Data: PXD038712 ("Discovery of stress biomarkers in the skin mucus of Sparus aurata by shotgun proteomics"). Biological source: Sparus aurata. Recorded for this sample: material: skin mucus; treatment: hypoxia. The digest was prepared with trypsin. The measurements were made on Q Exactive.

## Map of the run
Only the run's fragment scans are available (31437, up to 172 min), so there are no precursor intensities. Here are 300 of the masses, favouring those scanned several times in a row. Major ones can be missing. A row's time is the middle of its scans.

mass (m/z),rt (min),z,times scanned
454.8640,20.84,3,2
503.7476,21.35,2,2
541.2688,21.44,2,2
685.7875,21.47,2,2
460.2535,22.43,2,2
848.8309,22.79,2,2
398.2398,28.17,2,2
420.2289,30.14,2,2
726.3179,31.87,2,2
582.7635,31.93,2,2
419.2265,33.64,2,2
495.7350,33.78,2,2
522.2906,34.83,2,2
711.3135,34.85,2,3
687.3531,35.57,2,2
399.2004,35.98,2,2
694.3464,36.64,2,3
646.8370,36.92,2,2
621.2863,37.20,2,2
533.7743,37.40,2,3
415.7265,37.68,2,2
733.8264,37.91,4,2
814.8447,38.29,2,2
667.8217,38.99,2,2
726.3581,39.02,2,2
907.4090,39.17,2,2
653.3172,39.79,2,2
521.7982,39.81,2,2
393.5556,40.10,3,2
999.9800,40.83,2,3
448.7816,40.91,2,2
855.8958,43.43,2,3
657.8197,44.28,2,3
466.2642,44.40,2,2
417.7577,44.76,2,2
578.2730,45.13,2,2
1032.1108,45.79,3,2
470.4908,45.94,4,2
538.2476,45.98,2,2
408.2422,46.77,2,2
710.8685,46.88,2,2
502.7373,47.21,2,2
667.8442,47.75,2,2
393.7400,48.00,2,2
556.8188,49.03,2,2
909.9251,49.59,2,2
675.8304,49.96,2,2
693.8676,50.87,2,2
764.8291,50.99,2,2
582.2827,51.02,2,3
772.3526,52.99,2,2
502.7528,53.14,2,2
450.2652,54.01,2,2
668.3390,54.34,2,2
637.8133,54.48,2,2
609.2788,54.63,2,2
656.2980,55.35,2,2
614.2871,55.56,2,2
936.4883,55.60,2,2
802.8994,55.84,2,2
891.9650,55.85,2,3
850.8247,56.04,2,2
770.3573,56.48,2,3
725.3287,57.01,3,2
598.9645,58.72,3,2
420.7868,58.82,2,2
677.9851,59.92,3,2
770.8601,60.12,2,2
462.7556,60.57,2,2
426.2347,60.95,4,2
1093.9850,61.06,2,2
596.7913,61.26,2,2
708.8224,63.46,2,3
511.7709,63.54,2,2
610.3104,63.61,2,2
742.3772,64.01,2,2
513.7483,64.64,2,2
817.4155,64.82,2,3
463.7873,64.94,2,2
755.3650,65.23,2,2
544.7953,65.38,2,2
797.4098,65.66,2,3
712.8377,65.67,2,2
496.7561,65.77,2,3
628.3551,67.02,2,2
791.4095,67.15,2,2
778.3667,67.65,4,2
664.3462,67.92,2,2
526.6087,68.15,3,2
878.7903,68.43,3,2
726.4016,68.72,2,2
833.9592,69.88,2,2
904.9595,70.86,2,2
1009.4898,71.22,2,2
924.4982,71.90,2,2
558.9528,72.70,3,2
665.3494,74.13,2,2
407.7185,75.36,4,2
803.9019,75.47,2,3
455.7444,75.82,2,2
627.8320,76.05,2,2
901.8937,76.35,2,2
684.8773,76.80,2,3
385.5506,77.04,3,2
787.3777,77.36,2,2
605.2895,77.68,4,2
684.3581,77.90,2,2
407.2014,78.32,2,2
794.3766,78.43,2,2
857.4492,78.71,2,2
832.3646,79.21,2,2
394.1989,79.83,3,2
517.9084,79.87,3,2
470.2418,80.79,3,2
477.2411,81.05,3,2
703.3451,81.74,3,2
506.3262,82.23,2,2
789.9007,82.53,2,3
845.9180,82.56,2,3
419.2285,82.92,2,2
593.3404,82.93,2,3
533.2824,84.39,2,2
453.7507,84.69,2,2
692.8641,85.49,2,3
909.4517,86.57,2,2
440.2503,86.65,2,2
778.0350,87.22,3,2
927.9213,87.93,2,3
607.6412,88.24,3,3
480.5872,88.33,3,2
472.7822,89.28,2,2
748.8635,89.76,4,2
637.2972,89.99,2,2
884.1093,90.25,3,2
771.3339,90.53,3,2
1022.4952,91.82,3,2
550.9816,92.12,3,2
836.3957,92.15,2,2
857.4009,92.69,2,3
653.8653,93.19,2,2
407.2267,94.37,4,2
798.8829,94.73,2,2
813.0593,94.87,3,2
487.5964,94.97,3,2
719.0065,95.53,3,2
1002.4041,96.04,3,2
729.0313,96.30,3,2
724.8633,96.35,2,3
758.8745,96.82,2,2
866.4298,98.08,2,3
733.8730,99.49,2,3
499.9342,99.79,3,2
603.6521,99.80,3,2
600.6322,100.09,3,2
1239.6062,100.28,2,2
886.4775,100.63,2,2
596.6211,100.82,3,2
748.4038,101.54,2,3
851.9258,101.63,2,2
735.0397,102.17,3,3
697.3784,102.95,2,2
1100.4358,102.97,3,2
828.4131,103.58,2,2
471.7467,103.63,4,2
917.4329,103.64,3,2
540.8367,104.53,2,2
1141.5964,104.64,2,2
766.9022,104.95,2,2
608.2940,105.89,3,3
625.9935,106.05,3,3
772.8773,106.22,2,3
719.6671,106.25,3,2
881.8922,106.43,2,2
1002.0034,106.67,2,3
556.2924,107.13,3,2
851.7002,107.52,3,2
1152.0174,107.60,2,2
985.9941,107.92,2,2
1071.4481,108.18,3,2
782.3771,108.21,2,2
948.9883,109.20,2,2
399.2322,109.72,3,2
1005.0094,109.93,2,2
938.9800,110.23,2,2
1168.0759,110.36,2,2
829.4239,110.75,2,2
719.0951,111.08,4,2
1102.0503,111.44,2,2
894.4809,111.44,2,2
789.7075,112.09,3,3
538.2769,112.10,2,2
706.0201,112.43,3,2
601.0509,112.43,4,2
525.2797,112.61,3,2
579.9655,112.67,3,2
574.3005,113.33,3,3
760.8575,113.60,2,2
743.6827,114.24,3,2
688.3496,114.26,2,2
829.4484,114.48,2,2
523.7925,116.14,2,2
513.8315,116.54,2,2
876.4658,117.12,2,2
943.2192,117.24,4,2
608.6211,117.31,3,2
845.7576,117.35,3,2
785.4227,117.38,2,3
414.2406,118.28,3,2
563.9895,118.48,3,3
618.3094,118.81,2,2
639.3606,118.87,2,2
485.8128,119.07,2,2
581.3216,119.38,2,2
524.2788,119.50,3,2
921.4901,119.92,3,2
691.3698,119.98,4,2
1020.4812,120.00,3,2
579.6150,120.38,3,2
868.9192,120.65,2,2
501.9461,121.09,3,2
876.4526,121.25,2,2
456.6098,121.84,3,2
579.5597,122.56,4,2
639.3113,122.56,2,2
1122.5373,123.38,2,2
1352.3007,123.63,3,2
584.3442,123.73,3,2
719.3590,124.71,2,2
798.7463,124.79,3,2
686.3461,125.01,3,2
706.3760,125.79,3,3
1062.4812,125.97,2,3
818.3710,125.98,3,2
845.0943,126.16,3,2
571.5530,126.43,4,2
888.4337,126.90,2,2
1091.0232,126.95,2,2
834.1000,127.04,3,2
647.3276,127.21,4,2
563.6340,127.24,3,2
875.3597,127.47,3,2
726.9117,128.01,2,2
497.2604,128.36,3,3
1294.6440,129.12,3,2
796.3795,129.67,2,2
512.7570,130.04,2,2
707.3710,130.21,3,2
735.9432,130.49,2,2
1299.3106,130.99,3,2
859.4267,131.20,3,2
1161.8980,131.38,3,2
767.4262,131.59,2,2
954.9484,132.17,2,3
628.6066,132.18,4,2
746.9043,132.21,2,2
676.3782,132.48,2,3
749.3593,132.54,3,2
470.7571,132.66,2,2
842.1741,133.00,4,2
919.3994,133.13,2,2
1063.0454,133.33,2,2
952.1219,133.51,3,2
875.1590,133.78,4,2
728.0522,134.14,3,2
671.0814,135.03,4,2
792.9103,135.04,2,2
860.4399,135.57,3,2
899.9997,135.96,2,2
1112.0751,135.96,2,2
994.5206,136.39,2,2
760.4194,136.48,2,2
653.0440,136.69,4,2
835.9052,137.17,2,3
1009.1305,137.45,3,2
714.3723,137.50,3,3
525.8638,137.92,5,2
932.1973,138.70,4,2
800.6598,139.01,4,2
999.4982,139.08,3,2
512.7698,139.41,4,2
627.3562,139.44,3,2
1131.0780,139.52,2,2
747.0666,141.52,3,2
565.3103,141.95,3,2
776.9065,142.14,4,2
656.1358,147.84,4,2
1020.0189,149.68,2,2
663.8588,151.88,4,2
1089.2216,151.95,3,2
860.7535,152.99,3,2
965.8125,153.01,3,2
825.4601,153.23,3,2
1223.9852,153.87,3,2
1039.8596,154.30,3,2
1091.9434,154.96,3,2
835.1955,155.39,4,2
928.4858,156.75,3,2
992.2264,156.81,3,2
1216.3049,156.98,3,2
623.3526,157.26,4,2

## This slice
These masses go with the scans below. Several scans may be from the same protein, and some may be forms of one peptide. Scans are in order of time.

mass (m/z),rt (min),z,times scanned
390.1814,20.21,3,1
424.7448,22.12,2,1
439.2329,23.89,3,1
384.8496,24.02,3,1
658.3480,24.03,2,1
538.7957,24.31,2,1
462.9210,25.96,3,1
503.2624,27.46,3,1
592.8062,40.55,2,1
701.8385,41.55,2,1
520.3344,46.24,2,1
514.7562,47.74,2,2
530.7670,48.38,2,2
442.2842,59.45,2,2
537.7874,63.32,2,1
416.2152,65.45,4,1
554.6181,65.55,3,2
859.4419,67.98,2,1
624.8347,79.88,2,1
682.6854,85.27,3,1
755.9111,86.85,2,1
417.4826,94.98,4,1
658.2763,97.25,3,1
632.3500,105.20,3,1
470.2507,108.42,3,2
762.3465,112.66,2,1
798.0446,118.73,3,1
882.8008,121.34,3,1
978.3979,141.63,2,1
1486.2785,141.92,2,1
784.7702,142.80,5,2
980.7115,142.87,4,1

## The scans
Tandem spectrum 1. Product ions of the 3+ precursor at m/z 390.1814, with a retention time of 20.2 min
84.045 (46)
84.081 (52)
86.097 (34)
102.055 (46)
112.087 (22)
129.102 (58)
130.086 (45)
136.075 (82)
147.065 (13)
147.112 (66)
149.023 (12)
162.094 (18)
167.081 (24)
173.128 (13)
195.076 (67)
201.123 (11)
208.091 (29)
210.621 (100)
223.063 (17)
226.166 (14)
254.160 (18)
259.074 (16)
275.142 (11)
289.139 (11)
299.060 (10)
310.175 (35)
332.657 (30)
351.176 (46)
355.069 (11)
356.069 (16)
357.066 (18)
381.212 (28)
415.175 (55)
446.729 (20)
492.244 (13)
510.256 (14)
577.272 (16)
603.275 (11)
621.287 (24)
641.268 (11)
Interpreted peaks:
147.112 → y1 +K
310.175 → y2 +Y
381.212 → y3 +A
510.256 → y4 +E
446.729 → y7 2+ +RPE
129.102 → y1-H2O
130.086 → y1-NH3
492.244 → y4-H2O
621.287 → y5-H2O
259.074 → b2-H2O
415.175 → b3-H2O
208.091 → b3-H2O 2+
641.268 → b5-H2O
102.055 → a1
226.166 → int RP-CO
254.160 → int RP
84.045 → imm E-H2O
84.081 → imm K-NH3
112.087 → imm R-NH3
136.075 → imm Y
Candidate: EM(+15.99)RPEEAYK (99%)

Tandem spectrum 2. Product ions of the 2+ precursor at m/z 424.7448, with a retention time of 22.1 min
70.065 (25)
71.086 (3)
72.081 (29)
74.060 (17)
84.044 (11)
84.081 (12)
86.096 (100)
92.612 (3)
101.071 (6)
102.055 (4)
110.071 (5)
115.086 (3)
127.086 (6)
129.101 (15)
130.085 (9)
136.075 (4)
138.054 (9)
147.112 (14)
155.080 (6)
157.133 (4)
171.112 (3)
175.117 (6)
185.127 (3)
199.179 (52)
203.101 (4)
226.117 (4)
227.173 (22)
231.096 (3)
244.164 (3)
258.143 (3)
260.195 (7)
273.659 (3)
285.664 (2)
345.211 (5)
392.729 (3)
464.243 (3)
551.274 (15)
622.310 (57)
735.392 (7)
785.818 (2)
Interpreted peaks:
175.117 → y1 +R
464.243 → y4 +STT
551.274 → y5 +S
622.310 → y6 +A
735.392 → y7 +L
227.173 → b2 +LL
199.179 → a2
157.133 → int LA-CO
185.127 → int LA
203.101 → int TT
74.060 → imm T
86.096 → imm L/I
Candidate: LLASSTTR (99%)

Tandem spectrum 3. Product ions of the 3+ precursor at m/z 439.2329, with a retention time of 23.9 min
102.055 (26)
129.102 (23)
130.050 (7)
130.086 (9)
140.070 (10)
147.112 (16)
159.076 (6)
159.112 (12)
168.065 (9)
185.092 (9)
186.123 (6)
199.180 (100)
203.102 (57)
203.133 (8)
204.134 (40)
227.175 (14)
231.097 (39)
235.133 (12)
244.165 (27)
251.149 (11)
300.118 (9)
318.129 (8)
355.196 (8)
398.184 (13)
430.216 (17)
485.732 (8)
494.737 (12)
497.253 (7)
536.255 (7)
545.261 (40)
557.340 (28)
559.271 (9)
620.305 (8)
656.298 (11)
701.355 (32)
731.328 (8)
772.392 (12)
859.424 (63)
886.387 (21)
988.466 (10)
Interpreted peaks:
147.112 → y1 +K
204.134 → y2 +G
701.355 → y6
772.392 → y7 +A
859.424 → y8 +S
430.216 → y8 2+
988.466 → y9 +E
494.737 → y9 2+
545.261 → y10 2+ +T
227.175 → b2 +LI
129.102 → y1-H2O
130.086 → y1-NH3
186.123 → y2-H2O
485.732 → y9-H2O 2+
536.255 → y10-H2O 2+
199.180 → a2
159.076 → int SA
203.102 → int TE-CO
231.097 → int TE
300.118 → int TES-H2O
318.129 → int TES
102.055 → imm E
Candidate: LITESAPREDGK (99%)

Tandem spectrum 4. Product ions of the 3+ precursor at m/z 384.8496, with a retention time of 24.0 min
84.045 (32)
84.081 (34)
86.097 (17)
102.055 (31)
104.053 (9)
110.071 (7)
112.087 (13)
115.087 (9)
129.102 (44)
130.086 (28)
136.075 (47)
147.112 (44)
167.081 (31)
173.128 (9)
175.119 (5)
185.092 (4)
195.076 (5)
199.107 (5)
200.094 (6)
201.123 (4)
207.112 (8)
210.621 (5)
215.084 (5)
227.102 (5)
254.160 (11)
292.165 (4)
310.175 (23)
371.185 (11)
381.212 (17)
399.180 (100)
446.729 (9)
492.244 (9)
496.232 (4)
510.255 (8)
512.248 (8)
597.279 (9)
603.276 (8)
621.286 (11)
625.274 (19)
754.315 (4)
Relative to scan 1, this peptide measures about 16.00 Da lighter. The peaks in common include that scan's y1, y2, y3, y4 and y7 2+.
Interpreted peaks:
147.112 → y1 +K
310.175 → y2 +Y
381.212 → y3 +A
510.255 → y4 +E
446.729 → y7 2+ +RPE
512.248 → y8 2+ +M
129.102 → y1-H2O
130.086 → y1-NH3
292.165 → y2-H2O
492.244 → y4-H2O
621.286 → y5-H2O
399.180 → b3-H2O
200.094 → b3-H2O 2+
496.232 → b4-H2O
625.274 → b5-H2O
754.315 → b6-H2O
102.055 → a1
199.107 → int PE-CO
227.102 → int PE
254.160 → int RP
84.045 → imm E-H2O
84.081 → imm K-NH3
104.053 → imm M
112.087 → imm R-NH3
136.075 → imm Y
Candidate: EMRPEEAYK (99%)

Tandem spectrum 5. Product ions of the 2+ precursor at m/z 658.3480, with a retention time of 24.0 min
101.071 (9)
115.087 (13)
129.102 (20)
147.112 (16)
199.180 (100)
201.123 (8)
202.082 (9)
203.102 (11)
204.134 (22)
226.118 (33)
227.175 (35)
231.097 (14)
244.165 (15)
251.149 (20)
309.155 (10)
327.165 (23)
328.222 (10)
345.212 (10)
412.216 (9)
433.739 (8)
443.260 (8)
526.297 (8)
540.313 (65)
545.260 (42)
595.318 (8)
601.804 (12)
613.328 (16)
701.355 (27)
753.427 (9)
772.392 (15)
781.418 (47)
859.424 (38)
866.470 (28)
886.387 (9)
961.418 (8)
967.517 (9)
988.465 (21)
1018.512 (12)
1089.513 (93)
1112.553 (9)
Same neutral mass as scan 3, at another charge and at about the same time. Recurring here: scan 3's b2, y1, y2, y6, y7, y8, y9 and y10 2+.
Interpreted peaks:
147.112 → y1 +K
204.134 → y2 +G
701.355 → y6
772.392 → y7 +A
859.424 → y8 +S
988.465 → y9 +E
1089.513 → y10 +T
545.260 → y10 2+
601.804 → y11 2+ +I
227.175 → b2 +LI
328.222 → b3 +T
1112.553 → b10
129.102 → y1-H2O
199.180 → a2
203.102 → int TE-CO
231.097 → int TE
Candidate: LITESAPREDGK (99%)

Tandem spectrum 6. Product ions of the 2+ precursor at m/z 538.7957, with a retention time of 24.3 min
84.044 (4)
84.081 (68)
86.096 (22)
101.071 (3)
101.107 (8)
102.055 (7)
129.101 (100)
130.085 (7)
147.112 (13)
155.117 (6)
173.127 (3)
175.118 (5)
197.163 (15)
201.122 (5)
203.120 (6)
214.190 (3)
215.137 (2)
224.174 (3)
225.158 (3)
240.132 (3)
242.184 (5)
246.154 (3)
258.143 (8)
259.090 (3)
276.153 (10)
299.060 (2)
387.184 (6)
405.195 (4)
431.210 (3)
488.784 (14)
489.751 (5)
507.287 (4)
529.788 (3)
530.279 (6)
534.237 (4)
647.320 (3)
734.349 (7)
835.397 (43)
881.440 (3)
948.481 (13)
Interpreted peaks:
147.112 → y1 +K
276.153 → y2 +E
405.195 → y3 +E
534.237 → y4 +E
647.320 → y5 +L
734.349 → y6 +S
835.397 → y7 +T
948.481 → y8 +I
242.184 → b2 +KI
129.101 → y1-H2O
130.085 → y1-NH3
258.143 → y2-H2O
387.184 → y3-H2O
224.174 → b2-H2O
225.158 → b2-NH3
101.107 → a1
214.190 → a2
529.788 → precursor-H2O 2+
530.279 → precursor-NH3 2+
431.210 → int TSLE
84.044 → imm E-H2O
84.081 → imm K-NH3
86.096 → imm L/I
102.055 → imm E
Candidate: KITSLEEEK (99%)

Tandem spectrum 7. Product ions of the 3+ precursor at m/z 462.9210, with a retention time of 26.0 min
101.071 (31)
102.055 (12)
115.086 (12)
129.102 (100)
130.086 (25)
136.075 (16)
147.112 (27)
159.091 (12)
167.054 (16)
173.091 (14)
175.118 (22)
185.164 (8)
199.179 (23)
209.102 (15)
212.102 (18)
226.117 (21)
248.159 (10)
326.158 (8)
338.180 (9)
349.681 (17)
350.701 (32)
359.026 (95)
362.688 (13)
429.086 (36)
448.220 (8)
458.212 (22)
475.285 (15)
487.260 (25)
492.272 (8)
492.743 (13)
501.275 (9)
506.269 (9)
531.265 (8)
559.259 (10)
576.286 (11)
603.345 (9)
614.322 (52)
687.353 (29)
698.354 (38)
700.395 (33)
Interpreted peaks:
147.112 → y1 +K
248.159 → y2 +T
475.285 → y4 +VQ
603.345 → y5 +Q
700.395 → y6 +P
350.701 → y6 2+
458.212 → b3 +WRD
559.259 → b4 +T
687.353 → b5 +K
506.269 → b8 2+ +PQV
129.102 → y1-H2O
130.086 → y1-NH3
326.158 → b2-NH3
448.220 → b7-NH3 2+
531.265 → a4
501.275 → int RDTK
101.071 → imm Q
159.091 → imm W
Candidate: WRDTKPQVQTK (99%)

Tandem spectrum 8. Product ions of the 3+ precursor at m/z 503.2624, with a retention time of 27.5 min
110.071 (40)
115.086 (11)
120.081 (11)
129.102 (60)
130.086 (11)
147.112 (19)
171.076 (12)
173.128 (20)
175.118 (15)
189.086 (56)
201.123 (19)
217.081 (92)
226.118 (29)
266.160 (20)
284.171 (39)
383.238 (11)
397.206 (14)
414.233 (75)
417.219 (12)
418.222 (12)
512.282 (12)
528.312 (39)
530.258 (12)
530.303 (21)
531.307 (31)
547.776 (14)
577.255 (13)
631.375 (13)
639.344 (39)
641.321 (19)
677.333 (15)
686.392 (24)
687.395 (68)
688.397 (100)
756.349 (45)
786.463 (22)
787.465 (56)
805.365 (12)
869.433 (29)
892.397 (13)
Interpreted peaks:
147.112 → y1 +K
284.171 → y2 +H
383.238 → y3 +V
512.282 → y4 +E
641.321 → y5 +E
756.349 → y6 +D
869.433 → y7 +L
547.776 → y9 2+ +PQ
414.233 → b4
639.344 → b6 +PQ
129.102 → y1-H2O
130.086 → y1-NH3
266.160 → y2-H2O
397.206 → b4-NH3
110.071 → imm H
Candidate: KVADPQLDEEVHK (99%)

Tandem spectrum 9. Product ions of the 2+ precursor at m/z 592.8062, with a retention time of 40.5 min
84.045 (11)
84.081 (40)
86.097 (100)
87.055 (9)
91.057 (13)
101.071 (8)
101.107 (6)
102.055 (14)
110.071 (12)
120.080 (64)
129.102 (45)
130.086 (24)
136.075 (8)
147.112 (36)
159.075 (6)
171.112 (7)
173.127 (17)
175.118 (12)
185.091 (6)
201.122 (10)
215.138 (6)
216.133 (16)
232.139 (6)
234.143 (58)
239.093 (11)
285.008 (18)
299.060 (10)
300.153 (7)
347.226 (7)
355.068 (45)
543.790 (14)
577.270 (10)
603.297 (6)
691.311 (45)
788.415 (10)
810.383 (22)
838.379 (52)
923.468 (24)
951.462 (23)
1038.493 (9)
Interpreted peaks:
147.112 → y1 +K
234.143 → y2 +S
347.226 → y3 +I
577.270 → b4
691.311 → b5 +N
838.379 → b6 +F
951.462 → b7 +I
1038.493 → b8 +S
129.102 → y1-H2O
130.086 → y1-NH3
216.133 → y2-H2O
810.383 → a6
923.468 → a7
173.127 → int IS-CO
201.122 → int IS
84.045 → imm E-H2O
84.081 → imm K-NH3
86.097 → imm L/I
87.055 → imm N
101.071 → imm Q
101.107 → imm K
102.055 → imm E
120.080 → imm F
136.075 → imm Y
Candidate: RQYENFISK (99%)

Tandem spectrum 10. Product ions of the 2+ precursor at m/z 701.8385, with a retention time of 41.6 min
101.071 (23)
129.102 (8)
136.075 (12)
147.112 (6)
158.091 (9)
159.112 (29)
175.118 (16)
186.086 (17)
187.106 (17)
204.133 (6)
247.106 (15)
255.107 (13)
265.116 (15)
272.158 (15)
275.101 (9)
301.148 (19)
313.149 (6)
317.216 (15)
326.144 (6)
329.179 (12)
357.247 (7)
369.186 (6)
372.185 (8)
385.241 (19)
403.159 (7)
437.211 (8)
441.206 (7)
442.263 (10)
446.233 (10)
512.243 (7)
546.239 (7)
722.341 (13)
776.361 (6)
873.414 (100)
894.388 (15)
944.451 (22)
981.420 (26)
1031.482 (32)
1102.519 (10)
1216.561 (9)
Interpreted peaks:
175.118 → y1 +R
776.361 → y6
873.414 → y7 +P
437.211 → y7 2+
944.451 → y8 +A
1031.482 → y9 +S
1102.519 → y10 +A
1216.561 → y11 +N
187.106 → b2 +SV
301.148 → b3 +N
372.185 → b4 +A
158.091 → y1-NH3
441.206 → b5-H2O
512.243 → b6-H2O
159.112 → a2
186.086 → int NA
313.149 → int SAPG
101.071 → imm Q
Candidate: SVNASAPGQETWR (99%)

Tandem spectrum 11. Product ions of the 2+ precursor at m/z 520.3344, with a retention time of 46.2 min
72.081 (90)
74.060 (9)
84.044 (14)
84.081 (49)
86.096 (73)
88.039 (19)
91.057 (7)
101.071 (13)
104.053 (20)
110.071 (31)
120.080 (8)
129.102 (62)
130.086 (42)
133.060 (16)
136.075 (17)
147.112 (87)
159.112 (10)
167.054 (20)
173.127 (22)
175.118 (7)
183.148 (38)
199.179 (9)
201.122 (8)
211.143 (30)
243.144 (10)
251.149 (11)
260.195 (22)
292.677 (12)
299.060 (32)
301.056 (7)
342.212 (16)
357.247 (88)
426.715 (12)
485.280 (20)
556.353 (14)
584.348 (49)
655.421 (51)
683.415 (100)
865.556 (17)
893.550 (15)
Interpreted peaks:
147.112 → y1 +K
260.195 → y2 +L
357.247 → y3 +P
485.280 → b4
243.144 → b4 2+
584.348 → b5 +V
292.677 → b5 2+
683.415 → b6 +V
342.212 → b6 2+
893.550 → b8 +PL
129.102 → y1-H2O
130.086 → y1-NH3
556.353 → a5
655.421 → a6
865.556 → a8
173.127 → int SL-CO
183.148 → int PL-CO
201.122 → int SL
211.143 → int PL
72.081 → imm V
84.044 → imm Q-NH3
84.081 → imm K-NH3
86.096 → imm L/I
101.071 → imm Q
Candidate: RSLQVVPLK (99%)

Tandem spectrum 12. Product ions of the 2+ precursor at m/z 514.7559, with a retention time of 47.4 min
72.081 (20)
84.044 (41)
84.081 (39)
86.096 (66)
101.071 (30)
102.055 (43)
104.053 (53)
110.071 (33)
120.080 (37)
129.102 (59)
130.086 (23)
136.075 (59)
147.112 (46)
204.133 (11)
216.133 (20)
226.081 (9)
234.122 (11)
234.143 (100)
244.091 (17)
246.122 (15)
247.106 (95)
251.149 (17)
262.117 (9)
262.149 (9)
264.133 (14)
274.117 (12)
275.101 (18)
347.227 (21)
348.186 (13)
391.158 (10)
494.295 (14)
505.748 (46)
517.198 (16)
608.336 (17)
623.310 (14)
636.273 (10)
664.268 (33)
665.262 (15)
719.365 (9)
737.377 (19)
Against scan 9, this peptide measures about 156.10 Da lighter. Recurring here: scan 9's y1, y2 and y3.
Interpreted peaks:
147.112 → y1 +K
234.143 → y2 +S
347.227 → y3 +I
494.295 → y4 +F
608.336 → y5 +N
737.377 → y6 +E
129.102 → y1-H2O
130.086 → y1-NH3
216.133 → y2-H2O
719.365 → y6-H2O
274.117 → b2-H2O
275.101 → b2-NH3
517.198 → b4-H2O
664.268 → b5-H2O
101.071 → a1
264.133 → a2
505.748 → precursor-H2O 2+
226.081 → int EN-H2O
234.122 → int NF-CO
244.091 → int EN
262.117 → int NF
391.158 → int ENF
84.044 → imm E-H2O
84.081 → imm K-NH3
86.096 → imm L/I
102.055 → imm E
120.080 → imm F
136.075 → imm Y
Candidate: QYENFISK (99%)

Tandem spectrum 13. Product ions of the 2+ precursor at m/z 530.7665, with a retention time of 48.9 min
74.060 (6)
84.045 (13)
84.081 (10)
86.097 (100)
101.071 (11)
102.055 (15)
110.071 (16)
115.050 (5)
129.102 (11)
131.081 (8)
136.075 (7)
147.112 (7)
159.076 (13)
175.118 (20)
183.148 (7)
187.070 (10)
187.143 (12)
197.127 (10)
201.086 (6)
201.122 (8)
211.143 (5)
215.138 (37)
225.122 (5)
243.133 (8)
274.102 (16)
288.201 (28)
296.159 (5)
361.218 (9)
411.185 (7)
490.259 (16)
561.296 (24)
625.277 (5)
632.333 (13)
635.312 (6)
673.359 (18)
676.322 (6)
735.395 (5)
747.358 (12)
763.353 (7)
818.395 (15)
Interpreted peaks:
175.118 → y1 +R
288.201 → y2 +L
490.259 → y4 +SD
561.296 → y5 +A
632.333 → y6 +A
747.358 → y7 +D
818.395 → y8 +A
243.133 → b2 +EL
225.122 → b2-H2O
296.159 → b3-H2O
411.185 → b4-H2O
102.055 → a1
215.138 → a2
131.081 → int AS-CO
159.076 → int AS
187.070 → int AD
274.102 → int ASD
84.045 → imm E-H2O
86.097 → imm L/I
Candidate: ELADAASDLR (99%)

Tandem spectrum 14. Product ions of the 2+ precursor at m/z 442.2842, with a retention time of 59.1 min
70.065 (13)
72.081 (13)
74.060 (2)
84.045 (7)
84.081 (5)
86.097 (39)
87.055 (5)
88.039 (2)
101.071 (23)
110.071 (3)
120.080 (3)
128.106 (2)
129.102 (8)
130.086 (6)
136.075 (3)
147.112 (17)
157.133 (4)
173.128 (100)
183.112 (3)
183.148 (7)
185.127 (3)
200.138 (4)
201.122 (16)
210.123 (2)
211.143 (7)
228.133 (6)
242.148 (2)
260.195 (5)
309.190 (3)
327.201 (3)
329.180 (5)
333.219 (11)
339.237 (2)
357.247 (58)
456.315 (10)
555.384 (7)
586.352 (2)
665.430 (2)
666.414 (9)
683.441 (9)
Against scan 11, this peptide measures about 156.10 Da lighter. Shared peaks include scan 11's y1, y2 and y3. Shifted by that mass: that scan's b4 to 329.180 (b3 here).
Interpreted peaks:
147.112 → y1 +K
260.195 → y2 +L
357.247 → y3 +P
456.315 → y4 +V
555.384 → y5 +V
683.441 → y6 +Q
201.122 → b2 +SL
329.180 → b3 +Q
129.102 → y1-H2O
130.086 → y1-NH3
339.237 → y3-H2O
666.414 → y6-NH3
183.112 → b2-H2O
173.128 → a2
183.148 → int PL-CO
200.138 → int QV-CO
211.143 → int PL
228.133 → int QV
242.148 → int LQ
327.201 → int QVV
70.065 → imm P
72.081 → imm V
84.045 → imm Q-NH3
84.081 → imm K-NH3
86.097 → imm L/I
101.071 → imm Q
Candidate: SLQVVPLK (99%)

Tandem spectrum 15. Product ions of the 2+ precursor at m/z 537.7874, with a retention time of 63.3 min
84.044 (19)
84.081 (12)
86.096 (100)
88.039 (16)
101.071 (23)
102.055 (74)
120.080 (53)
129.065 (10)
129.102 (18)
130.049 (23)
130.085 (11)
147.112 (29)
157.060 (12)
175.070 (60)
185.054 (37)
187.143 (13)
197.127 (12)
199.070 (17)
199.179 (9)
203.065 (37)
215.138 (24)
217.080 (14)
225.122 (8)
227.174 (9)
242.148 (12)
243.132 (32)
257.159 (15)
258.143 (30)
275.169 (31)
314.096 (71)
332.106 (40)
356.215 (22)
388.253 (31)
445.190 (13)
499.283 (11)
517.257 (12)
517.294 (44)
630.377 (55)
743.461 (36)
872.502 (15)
Interpreted peaks:
147.112 → y1 +K
275.169 → y2 +Q
388.253 → y3 +I
517.294 → y4 +E
630.377 → y5 +I
743.461 → y6 +L
872.502 → y7 +E
203.065 → b2 +DS
332.106 → b3 +E
445.190 → b4 +L
129.102 → y1-H2O
130.085 → y1-NH3
257.159 → y2-H2O
258.143 → y2-NH3
499.283 → y4-H2O
185.054 → b2-H2O
314.096 → b3-H2O
88.039 → a1
175.070 → a2
199.070 → int SE-H2O
199.179 → int LI-CO
215.138 → int EL-CO
217.080 → int SE
225.122 → int EL-H2O
227.174 → int LI
242.148 → int IQ
243.132 → int EL
356.215 → int ELI
84.044 → imm E-H2O
84.081 → imm K-NH3
86.096 → imm L/I
101.071 → imm Q
102.055 → imm E
Candidate: DSELIEIQK (99%)

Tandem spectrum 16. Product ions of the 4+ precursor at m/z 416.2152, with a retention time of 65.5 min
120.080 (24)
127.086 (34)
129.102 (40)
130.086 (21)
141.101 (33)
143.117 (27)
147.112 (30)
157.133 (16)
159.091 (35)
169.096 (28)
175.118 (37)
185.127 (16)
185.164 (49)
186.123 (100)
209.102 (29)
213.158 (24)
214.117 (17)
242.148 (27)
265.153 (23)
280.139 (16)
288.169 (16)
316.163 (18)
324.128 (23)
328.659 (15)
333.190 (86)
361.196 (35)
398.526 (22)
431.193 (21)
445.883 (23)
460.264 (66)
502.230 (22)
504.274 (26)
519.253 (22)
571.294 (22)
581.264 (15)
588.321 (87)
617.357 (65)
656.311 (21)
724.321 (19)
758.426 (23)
Interpreted peaks:
147.112 → y1 +K
333.190 → y2 +W
519.253 → y4 +AD
656.311 → y5 +H
328.659 → y5 2+
398.526 → y10 3+
445.883 → y12 3+ +AA
214.117 → b2 +NV
129.102 → y1-H2O
130.086 → y1-NH3
316.163 → y2-NH3
431.193 → y3-NH3
502.230 → y4-NH3
588.321 → b6-H2O
186.123 → a2
157.133 → int IA-CO
185.127 → int IA
185.164 → int VI-CO
209.102 → int AH
213.158 → int VI
280.139 → int AAH
324.128 → int HAD
159.091 → imm W
Candidate: NVIAAHTEAVHADWK (99%)

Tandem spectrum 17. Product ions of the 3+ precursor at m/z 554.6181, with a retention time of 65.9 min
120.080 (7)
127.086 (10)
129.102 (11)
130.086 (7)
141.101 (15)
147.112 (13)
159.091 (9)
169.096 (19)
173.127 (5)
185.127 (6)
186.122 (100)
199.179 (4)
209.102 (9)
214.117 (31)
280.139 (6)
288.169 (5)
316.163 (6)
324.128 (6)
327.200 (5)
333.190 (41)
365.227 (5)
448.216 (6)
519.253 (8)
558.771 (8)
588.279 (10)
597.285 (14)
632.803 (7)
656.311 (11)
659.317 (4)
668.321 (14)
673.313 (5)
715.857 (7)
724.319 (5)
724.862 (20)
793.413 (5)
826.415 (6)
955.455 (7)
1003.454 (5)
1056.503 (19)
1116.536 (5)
Same neutral mass as scan 16, in a different charge state and at about the same time. The peaks in common include scan 16's b2, y1, y2, y4 and y5.
Interpreted peaks:
147.112 → y1 +K
333.190 → y2 +W
448.216 → y3 +D
519.253 → y4 +A
656.311 → y5 +H
826.415 → y7 +AV
955.455 → y8 +E
1056.503 → y9 +T
597.285 → y10 2+ +H
632.803 → y11 2+ +A
668.321 → y12 2+ +A
724.862 → y13 2+ +I
214.117 → b2 +NV
327.200 → b3 +I
129.102 → y1-H2O
130.086 → y1-NH3
316.163 → y2-NH3
588.279 → y10-H2O 2+
659.317 → y12-H2O 2+
715.857 → y13-H2O 2+
186.122 → a2
185.127 → int IA
209.102 → int AH
280.139 → int AAH
324.128 → int HAD
159.091 → imm W
Candidate: NVIAAHTEAVHADWK (99%)

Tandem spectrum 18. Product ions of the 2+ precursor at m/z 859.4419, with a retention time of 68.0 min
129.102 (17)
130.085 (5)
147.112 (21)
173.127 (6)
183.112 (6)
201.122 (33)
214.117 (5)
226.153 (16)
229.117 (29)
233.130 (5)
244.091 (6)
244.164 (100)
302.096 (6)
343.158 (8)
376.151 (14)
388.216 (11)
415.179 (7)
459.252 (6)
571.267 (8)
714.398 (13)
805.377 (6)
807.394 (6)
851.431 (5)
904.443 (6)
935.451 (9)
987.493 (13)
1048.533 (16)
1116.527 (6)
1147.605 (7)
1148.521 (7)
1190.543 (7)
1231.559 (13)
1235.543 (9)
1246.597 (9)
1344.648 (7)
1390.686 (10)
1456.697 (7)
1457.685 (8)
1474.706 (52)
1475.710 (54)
Interpreted peaks:
147.112 → y1 +K
244.164 → y2 +P
807.394 → y6
935.451 → y7 +Q
1048.533 → y8 +L
1147.605 → y9 +V
1390.686 → y11 +NE
229.117 → b2 +EV
571.267 → b5 +VNE
1474.706 → b12
129.102 → y1-H2O
130.085 → y1-NH3
226.153 → y2-H2O
1456.697 → b12-H2O
1457.685 → b12-NH3
201.122 → a2
214.117 → int VN
244.091 → int NE
343.158 → int VNE
1475.710 → b12 isotope
Candidate: EVVNEVLQYREDPK (99%)
Looks chimeric with: VEM(+15.99)IDEGSEPEEVIK [z=2] - b3 376.151, y6 714.398, y9 987.493, y10 1116.527, y11 1231.559, y12 1344.648

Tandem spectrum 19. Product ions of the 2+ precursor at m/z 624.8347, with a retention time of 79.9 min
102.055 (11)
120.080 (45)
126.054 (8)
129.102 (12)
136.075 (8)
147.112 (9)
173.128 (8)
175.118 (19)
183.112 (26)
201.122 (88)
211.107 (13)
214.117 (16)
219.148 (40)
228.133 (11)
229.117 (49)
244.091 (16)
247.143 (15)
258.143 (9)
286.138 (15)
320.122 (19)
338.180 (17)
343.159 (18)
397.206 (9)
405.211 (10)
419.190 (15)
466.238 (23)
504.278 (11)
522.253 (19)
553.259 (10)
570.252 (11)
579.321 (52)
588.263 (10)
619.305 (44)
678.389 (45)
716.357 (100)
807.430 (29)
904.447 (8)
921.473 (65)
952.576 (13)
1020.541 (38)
Compared with scan 18, this peptide measures about 469.21 Da lighter. Shared peaks include scan 18's b2. Shifted by that mass: scan 18's y6 to 338.180 (y2 here), y7 to 466.238 (y3 here), y8 to 579.321 (y4 here), y9 to 678.389 (y5 here), y11 to 921.473 (y7 here).
Interpreted peaks:
175.118 → y1 +R
338.180 → y2 +Y
466.238 → y3 +Q
579.321 → y4 +L
678.389 → y5 +V
807.430 → y6 +E
921.473 → y7 +N
1020.541 → y8 +V
229.117 → b2 +EV
904.447 → y7-NH3
211.107 → b2-H2O
553.259 → b5-H2O
102.055 → a1
201.122 → a2
214.117 → int VN
244.091 → int NE
343.159 → int VNE
405.211 → int LQY
504.278 → int VLQY
136.075 → imm Y
Candidate: EVVNEVLQYR (99%)
Looks chimeric with: VFDGIPPPYDK [z=2] - y1 147.112, b2 247.143, b4 419.190, y4 522.253, y5 619.305, y6 716.357

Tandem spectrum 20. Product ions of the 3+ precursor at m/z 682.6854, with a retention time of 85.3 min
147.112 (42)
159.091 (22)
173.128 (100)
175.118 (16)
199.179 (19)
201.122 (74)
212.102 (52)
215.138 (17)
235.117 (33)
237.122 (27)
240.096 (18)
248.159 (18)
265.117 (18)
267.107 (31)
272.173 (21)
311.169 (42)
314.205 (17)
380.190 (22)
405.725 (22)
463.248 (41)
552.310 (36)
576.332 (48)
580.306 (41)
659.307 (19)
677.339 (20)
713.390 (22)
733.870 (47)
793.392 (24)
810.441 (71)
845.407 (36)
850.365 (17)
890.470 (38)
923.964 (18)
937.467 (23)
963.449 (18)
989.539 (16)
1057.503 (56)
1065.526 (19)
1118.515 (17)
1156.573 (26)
Interpreted peaks:
147.112 → y1 +K
248.159 → y2 +T
463.248 → y5 +GAS
576.332 → y6 +L
713.390 → y7 +H
810.441 → y8 +P
405.725 → y8 2+
1057.503 → y10 +SC(+57.02)
1156.573 → y11 +V
733.870 → y14 2+ +PNV
201.122 → b2 +SL
314.205 → b3 +I
580.306 → b5 +EH
890.470 → b8 +PNV
989.539 → b9 +V
793.392 → y15-H2O 2+
173.128 → a2
552.310 → a5
212.102 → int PN
235.117 → int HP
267.107 → int EH
311.169 → int PNV
380.190 → int IEH
Candidate: SLIEHPNVVSC(+57.02)PHLGASTK (99%)

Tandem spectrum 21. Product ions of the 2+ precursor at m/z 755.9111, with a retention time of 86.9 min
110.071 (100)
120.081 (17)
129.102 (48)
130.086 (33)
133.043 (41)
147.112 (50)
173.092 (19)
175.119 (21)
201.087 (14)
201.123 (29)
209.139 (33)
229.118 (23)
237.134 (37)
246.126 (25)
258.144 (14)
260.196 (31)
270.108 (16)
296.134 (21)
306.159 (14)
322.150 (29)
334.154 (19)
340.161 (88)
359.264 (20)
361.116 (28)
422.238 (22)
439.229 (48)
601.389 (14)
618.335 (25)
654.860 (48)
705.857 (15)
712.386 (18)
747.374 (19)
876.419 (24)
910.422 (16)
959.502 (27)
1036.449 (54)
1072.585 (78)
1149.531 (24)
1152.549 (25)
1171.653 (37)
Interpreted peaks:
147.112 → y1 +K
260.196 → y2 +L
359.264 → y3 +V
601.389 → y5 +LE
959.502 → y8 +END
1072.585 → y9 +L
1171.653 → y10 +V
654.860 → y11 2+ +H
340.161 → b3 +TTH
439.229 → b4 +V
910.422 → b8
1152.549 → b10 +LE
129.102 → y1-H2O
130.086 → y1-NH3
322.150 → b3-H2O
201.123 → int DL-CO
209.139 → int HV-CO
229.118 → int DL
237.134 → int HV
110.071 → imm H
Candidate: TTHVLENDLEVLK (99%)
Looks chimeric with: AEC(+57.02)LC(+57.02)EEGWSLR [z=2] - y1 175.119, b2 201.087, b3 361.116, y5 618.335, y6 747.374, y7 876.419, y8 1036.449, y9 1149.531

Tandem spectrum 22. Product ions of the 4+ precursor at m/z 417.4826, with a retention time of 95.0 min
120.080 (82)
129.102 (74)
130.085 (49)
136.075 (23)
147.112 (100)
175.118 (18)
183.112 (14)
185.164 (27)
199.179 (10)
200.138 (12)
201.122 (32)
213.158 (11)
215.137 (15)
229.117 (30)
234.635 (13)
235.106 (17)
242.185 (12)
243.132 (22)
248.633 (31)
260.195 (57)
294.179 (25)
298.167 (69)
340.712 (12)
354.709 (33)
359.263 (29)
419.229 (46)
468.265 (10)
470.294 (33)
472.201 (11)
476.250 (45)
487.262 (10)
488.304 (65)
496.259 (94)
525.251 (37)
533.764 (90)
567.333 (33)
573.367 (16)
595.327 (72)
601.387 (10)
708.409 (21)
Compared with scan 21, this peptide measures about 156.09 Da heavier. Shared peaks include scan 21's y1, y2, y3 and y5. Moved by the same mass: that scan's b3 to 496.259 (b4 here), b4 to 595.327 (b5 here).
Interpreted peaks:
147.112 → y1 +K
260.195 → y2 +L
359.263 → y3 +V
488.304 → y4 +E
601.387 → y5 +L
496.259 → b4
248.633 → b4 2+
595.327 → b5 +V
298.167 → b5 2+
708.409 → b6 +L
354.709 → b6 2+
419.229 → b7 2+ +E
476.250 → b8 2+ +N
533.764 → b9 2+ +D
129.102 → y1-H2O
130.085 → y1-NH3
242.185 → y2-H2O
470.294 → y4-H2O
525.251 → b9-NH3 2+
468.265 → a4
567.333 → a5
185.164 → int VL-CO
201.122 → int DL-CO
213.158 → int VL
215.137 → int LE-CO
229.117 → int DL
243.132 → int LE
472.201 → int LEND
Candidate: RTTHVLENDLEVLK (99%)

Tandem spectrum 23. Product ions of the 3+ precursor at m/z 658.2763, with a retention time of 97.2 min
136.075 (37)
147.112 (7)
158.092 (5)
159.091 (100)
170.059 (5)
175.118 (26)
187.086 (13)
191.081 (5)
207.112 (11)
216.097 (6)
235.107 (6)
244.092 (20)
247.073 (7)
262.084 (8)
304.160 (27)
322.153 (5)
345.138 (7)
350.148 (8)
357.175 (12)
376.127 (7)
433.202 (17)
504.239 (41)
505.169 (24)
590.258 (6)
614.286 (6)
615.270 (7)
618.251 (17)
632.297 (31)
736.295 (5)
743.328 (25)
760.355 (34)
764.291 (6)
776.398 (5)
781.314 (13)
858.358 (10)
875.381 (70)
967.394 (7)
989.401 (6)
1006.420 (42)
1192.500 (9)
Interpreted peaks:
175.118 → y1 +R
304.160 → y2 +E
433.202 → y3 +E
504.239 → y4 +A
632.297 → y5 +Q
760.355 → y6 +Q
875.381 → y7 +D
1006.420 → y8 +M
1192.500 → y9 +W
262.084 → b2 +C(+57.02)T
376.127 → b3 +N
505.169 → b4 +E
618.251 → b5 +L
781.314 → b6 +Y
967.394 → b7 +W
158.092 → y1-NH3
614.286 → y5-H2O
615.270 → y5-NH3
743.328 → y6-NH3
858.358 → y7-NH3
989.401 → y8-NH3
764.291 → b6-NH3
590.258 → a5
216.097 → int TN
244.092 → int NE
247.073 → int MD
322.153 → int YW-CO
345.138 → int TNE
350.148 → int YW
357.175 → int NEL
136.075 → imm Y
159.091 → imm W
Candidate: C(+57.02)TNELYWMDQQAEER (99%)

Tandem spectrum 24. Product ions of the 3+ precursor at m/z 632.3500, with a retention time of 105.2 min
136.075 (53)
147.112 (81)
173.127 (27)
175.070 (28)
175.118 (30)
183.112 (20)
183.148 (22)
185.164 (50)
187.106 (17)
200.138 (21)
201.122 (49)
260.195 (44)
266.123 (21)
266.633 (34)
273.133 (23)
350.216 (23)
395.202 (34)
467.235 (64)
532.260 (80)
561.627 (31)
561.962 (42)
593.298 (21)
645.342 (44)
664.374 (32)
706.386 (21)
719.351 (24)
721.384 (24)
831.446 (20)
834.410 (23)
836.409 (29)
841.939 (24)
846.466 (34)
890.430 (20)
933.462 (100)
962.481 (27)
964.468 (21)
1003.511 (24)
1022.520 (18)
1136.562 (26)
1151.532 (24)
Interpreted peaks:
147.112 → y1 +K
260.195 → y2 +L
831.446 → y7
962.481 → y8 +M
841.939 → y14 2+
561.627 → y14 3+
350.216 → b3 +IVH
706.386 → b6 +QEV
719.351 → b12 2+
185.164 → a2
561.962 → y14 3+ isotope
Candidate: IVHQEVVKMEEDVVLK (99%)
Looks chimeric with: DSPLRPEVAGNLLHYGR [z=3] - y1 175.118, y3 395.202, y4 532.260, y5 645.342, b10 1022.520, b11 1136.562

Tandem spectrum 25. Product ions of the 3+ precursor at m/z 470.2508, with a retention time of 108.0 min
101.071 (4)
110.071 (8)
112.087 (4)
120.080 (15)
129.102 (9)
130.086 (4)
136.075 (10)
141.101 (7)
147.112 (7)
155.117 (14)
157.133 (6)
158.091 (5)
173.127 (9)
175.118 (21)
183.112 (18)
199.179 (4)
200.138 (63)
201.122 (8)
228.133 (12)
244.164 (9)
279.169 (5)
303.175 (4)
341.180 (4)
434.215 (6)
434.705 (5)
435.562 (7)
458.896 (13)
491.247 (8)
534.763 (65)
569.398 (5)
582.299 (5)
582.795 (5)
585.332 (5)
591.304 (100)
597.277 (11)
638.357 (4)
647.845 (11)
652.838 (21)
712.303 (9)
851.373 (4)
Interpreted peaks:
175.118 → y1 +R
303.175 → y2 +Q
434.215 → y3 +M
597.277 → y4 +Y
712.303 → y5 +D
434.705 → y6 2+ +R
491.247 → y7 2+ +L
534.763 → y8 2+ +S
591.304 → y9 2+ +L
647.845 → y10 2+ +L
228.133 → b2 +NL
158.091 → y1-NH3
851.373 → y6-NH3
582.299 → y9-H2O 2+
582.795 → y9-NH3 2+
200.138 → a2
173.127 → int LS-CO
183.112 → int LS-H2O
201.122 → int LS
101.071 → imm Q
112.087 → imm R-NH3
136.075 → imm Y
Candidate: NLLSLRDYMQR (99%)

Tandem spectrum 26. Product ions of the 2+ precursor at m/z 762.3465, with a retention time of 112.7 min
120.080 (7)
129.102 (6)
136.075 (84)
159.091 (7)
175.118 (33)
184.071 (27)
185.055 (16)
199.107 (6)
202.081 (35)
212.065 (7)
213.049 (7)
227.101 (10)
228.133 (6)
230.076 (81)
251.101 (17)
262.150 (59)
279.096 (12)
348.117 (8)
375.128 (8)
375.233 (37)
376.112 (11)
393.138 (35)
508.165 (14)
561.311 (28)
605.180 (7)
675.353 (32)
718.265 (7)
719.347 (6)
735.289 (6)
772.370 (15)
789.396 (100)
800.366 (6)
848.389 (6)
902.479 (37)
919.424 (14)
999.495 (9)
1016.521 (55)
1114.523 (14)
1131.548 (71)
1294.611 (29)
Interpreted peaks:
175.118 → y1 +R
262.150 → y2 +S
375.233 → y3 +L
561.311 → y4 +W
675.353 → y5 +N
789.396 → y6 +N
902.479 → y7 +L
1016.521 → y8 +N
1131.548 → y9 +D
1294.611 → y10 +Y
230.076 → b2 +ND
393.138 → b3 +Y
508.165 → b4 +D
735.289 → b6 +NL
772.370 → y6-NH3
999.495 → y8-NH3
1114.523 → y9-NH3
212.065 → b2-H2O
213.049 → b2-NH3
375.128 → b3-H2O
376.112 → b3-NH3
605.180 → b5-NH3
718.265 → b6-NH3
202.081 → a2
228.133 → int NL
251.101 → int DY-CO
279.096 → int DY
136.075 → imm Y
159.091 → imm W
Candidate: NDYDNLNNWLSR (99%)

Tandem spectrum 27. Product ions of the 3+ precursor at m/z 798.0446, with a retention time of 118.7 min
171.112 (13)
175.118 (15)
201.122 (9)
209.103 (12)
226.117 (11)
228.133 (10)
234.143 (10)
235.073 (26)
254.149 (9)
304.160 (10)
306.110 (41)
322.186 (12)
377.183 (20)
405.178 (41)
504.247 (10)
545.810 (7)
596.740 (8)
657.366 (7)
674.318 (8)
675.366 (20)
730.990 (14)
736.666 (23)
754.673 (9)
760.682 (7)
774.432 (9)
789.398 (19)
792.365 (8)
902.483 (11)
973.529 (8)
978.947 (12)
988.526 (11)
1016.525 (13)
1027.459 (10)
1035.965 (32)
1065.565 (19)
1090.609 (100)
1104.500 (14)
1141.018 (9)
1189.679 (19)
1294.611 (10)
Relative to scan 26, the neutral mass is about 868.43 Da heavier. The peaks in common include scan 26's y1, y6, y7, y8 and y10.
Interpreted peaks:
175.118 → y1 +R
789.398 → y6
902.483 → y7 +L
1016.525 → y8 +N
1294.611 → y10 +YD
978.947 → y15 2+
1035.965 → y16 2+ +N
1104.500 → y17 2+ +H
736.666 → y17 3+
322.186 → b3 +IAH
1027.459 → y16-NH3 2+
792.365 → precursor-NH3 3+
Candidate: IAHNNYRNDYDNLNNWLSR (99%)

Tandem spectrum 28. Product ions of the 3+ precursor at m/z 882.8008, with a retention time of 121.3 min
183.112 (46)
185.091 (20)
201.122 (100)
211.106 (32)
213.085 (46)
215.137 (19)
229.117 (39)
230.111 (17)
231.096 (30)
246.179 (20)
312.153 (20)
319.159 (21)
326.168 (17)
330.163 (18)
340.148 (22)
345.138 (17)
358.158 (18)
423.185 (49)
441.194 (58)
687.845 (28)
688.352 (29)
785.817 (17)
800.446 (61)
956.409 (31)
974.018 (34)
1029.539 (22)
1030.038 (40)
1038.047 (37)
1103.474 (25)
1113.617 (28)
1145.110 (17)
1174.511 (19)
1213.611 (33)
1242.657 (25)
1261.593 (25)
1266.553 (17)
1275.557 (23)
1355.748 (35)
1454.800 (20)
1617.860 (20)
Interpreted peaks:
246.179 → y2 +VK
800.446 → y7
1113.617 → y10 +GQK
1242.657 → y11 +E
1355.748 → y12 +L
1454.800 → y13 +V
1617.860 → y14 +Y
974.018 → y17 2+ +TDI
1038.047 → y18 2+ +Q
1145.110 → y20 2+ +TI
229.117 → b2 +EV
358.158 → b3 +E
1029.539 → y18-NH3 2+
211.106 → b2-H2O
340.148 → b3-H2O
441.194 → b4-H2O
201.122 → a2
330.163 → a3
213.085 → int ET-H2O
215.137 → int TI
230.111 → int QT
231.096 → int ET
345.138 → int QTD
1030.038 → y18-NH3 2+ isotope
Candidate: EVETIQTDIYVLEGQKPQDTIVK (99%)
Looks chimeric with: YKPESNAITAEGITAFC(+57.02)TQFTDGK [z=3] - y3 319.159, y8 956.409, y9 1103.474, y10 1174.511, b12 1261.593, y11 1275.557

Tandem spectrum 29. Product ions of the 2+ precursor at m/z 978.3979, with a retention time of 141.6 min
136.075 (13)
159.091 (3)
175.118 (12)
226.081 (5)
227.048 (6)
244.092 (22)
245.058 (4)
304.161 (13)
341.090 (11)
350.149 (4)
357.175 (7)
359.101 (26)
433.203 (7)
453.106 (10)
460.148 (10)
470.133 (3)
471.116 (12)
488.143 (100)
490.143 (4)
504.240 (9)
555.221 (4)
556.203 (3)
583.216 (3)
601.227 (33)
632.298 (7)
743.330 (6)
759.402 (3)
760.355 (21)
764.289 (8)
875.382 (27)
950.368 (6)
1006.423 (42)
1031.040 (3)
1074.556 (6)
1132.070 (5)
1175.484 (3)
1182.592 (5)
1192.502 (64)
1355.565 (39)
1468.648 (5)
Against scan 23, this peptide measures about 17.03 Da lighter. Recurring here: scan 23's y2, y3, y4, y5, y6, y7, y8 and y9. Shifted by that mass: scan 23's b2 to 245.058, b3 to 359.101, b4 to 488.143, b5 to 601.227, b6 to 764.289.
Interpreted peaks:
175.118 → y1 +R
304.161 → y2 +E
433.203 → y3 +E
504.240 → y4 +A
632.298 → y5 +Q
760.355 → y6 +Q
875.382 → y7 +D
1006.423 → y8 +M
1192.502 → y9 +W
1355.565 → y10 +Y
1468.648 → y11 +L
245.058 → b2 +C(+39.99)T
359.101 → b3 +N
488.143 → b4 +E
601.227 → b5 +L
764.289 → b6 +Y
950.368 → b7 +W
743.330 → y6-NH3
1175.484 → y9-NH3
227.048 → b2-H2O
341.090 → b3-H2O
470.133 → b4-H2O
471.116 → b4-NH3
583.216 → b5-H2O
460.148 → a4
226.081 → int NE-H2O
244.092 → int NE
350.149 → int YW
357.175 → int NEL
136.075 → imm Y
159.091 → imm W
Candidate: C(+39.99)TNELYWMDQQAEER (75%)

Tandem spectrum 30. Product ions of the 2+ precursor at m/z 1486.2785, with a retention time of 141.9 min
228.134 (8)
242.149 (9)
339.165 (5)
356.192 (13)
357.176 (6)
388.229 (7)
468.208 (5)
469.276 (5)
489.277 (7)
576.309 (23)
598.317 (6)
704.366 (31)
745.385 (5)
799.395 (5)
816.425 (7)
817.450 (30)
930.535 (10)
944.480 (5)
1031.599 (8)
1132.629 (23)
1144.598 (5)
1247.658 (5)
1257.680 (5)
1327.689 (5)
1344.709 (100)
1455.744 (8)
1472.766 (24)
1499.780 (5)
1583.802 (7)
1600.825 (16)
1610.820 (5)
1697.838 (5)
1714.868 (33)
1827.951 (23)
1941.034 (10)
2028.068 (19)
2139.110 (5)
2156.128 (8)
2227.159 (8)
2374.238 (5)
Interpreted peaks:
388.229 → y3 +NVR
489.277 → y4 +T
576.309 → y5 +S
704.366 → y6 +Q
817.450 → y7 +I
930.535 → y8 +I
1132.629 → y10 +TT
1247.658 → y11 +D
1344.709 → y12 +P
1472.766 → y13 +Q
1600.825 → y14 +Q
1714.868 → y15 +N
1827.951 → y16 +L
1941.034 → y17 +L
2028.068 → y18 +S
2156.128 → y19 +Q
2227.159 → y20 +A
2374.238 → y21 +F
242.149 → b2 +LQ
356.192 → b3 +N
469.276 → b4 +L
598.317 → b5 +E
745.385 → b6 +F
816.425 → b7 +A
944.480 → b8 +Q
1144.598 → b10 +SL
1257.680 → b11 +L
1499.780 → b13 +NQ
1327.689 → y12-NH3
1455.744 → y13-NH3
1583.802 → y14-NH3
1697.838 → y15-NH3
2139.110 → y19-NH3
339.165 → b3-NH3
799.395 → b7-NH3
1610.820 → b14-NH3
228.134 → int NL
357.176 → int NLE
Candidate: LQNLEFAQSLLNQQPDTTIIQSTNVR (99%)

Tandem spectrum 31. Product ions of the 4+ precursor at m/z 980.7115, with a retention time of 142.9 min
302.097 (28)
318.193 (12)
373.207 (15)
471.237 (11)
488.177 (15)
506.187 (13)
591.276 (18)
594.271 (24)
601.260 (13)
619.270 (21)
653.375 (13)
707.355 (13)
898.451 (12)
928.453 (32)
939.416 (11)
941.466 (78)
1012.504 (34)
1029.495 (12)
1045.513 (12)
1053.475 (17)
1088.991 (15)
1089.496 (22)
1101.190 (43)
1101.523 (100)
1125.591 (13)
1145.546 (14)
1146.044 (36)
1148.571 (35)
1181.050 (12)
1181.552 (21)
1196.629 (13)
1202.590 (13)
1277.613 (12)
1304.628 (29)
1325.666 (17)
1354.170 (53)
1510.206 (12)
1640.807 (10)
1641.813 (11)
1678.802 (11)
Interpreted peaks:
594.271 → y6
707.355 → y7 +I
941.466 → y9 +PH
471.237 → y9 2+
1012.504 → y10 +A
1125.591 → y11 +L
1196.629 → y12 +A
1325.666 → y13 +E
1640.807 → y16 +SEV
1101.190 → y30 3+
506.187 → b5
619.270 → b6 +L
488.177 → b5-H2O
601.260 → b6-H2O
591.276 → a6
302.097 → int GED
1101.523 → y30 3+ isotope
1641.813 → y16 isotope
Candidate: GFGEDLPSVENEVEEHNIFHSEVEALAPHISTSGDK (90%)

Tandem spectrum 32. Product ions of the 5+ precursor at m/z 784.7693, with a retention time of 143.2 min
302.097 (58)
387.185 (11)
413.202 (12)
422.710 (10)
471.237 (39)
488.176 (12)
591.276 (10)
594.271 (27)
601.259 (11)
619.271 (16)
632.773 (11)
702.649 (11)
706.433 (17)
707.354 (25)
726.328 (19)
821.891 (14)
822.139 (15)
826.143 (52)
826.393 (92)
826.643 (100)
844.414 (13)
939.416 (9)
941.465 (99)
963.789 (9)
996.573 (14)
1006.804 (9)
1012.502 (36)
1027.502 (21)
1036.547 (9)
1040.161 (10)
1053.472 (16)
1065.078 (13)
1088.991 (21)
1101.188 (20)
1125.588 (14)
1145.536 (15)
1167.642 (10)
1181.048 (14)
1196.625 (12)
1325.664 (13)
Same neutral mass as scan 31, in a different charge state and at about the same time. Recurring here: scan 31's y7, y9, y9 2+, y10, y11, y12, y13 and y30 3+.
Interpreted peaks:
594.271 → y6
707.354 → y7 +I
844.414 → y8 +H
422.710 → y8 2+
941.465 → y9 +P
471.237 → y9 2+
1012.502 → y10 +A
1125.588 → y11 +L
1196.625 → y12 +A
1325.664 → y13 +E
963.789 → y26 3+
1006.804 → y27 3+ +E
1101.188 → y30 3+ +PSV
619.271 → b6
488.176 → b5-H2O
601.259 → b6-H2O
591.276 → a6
302.097 → int GED
413.202 → int DLPS
Candidate: GFGEDLPSVENEVEEHNIFHSEVEALAPHISTSGDK (90%)

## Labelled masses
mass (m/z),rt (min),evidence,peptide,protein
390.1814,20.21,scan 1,EM(+15.99)RPEEAYK,PPL
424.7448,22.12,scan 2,LLASSTTR,PPL
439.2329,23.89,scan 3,LITESAPREDGK,PPL
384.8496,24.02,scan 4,EMRPEEAYK,PPL
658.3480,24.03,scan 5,LITESAPREDGK,PPL
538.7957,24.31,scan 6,KITSLEEEK,PPL
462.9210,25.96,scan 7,WRDTKPQVQTK,PPL
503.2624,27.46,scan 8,KVADPQLDEEVHK,PPL
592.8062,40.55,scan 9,RQYENFISK,PPL
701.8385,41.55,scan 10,SVNASAPGQETWR,PPL
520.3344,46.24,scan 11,RSLQVVPLK,PPL
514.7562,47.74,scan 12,QYENFISK,PPL
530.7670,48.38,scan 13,ELADAASDLR,PPL
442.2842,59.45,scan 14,SLQVVPLK,PPL
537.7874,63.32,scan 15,DSELIEIQK,PPL
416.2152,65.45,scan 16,NVIAAHTEAVHADWK,PPL
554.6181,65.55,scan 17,NVIAAHTEAVHADWK,PPL
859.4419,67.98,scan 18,EVVNEVLQYREDPK,PPL
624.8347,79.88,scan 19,EVVNEVLQYR,PPL
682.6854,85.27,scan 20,SLIEHPNVVSC(+57.02)PHLGASTK,PHGDH
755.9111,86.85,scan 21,TTHVLENDLEVLK,PPL
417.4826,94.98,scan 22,RTTHVLENDLEVLK,PPL
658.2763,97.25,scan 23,C(+57.02)TNELYWMDQQAEER,PPL
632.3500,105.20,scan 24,IVHQEVVKMEEDVVLK,PPL
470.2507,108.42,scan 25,NLLSLRDYMQR,PPL
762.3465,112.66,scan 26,NDYDNLNNWLSR,PPL
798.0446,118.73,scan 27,IAHNNYRNDYDNLNNWLSR,PPL
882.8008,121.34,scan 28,EVETIQTDIYVLEGQKPQDTIVK,PPL
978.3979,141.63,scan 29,C(+39.99)TNELYWMDQQAEER (uncertain),"PPL, if the peptide is right"
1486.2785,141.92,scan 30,LQNLEFAQSLLNQQPDTTIIQSTNVR,PPL
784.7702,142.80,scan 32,GFGEDLPSVENEVEEHNIFHSEVEALAPHISTSGDK,PPL
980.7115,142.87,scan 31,GFGEDLPSVENEVEEHNIFHSEVEALAPHISTSGDK,PPL

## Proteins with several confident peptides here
- Scans 1, 2, 3, 4, 5, 6, 7, 8, 9, 10, 11, 12, 13, 14, 15, 16, 17, 18, 19, 21, 22, 23, 24, 25, 26, 27, 28, 30, 31 and 32: 26 peptides of Periplakin (PPL, A0A671V0I1). These scans cover residues 149-184, 197-204, 207-232, 249-257, 285-299, 380-388, 654-663, 730-748, 857-895, 913-935, 941-953, 963-976, 1029-1037, 1158-1166, 1280-1304, 1351-1366, 1597-1608 and 1670-1678 of its 1758 residues. Scan 29 may belong here too.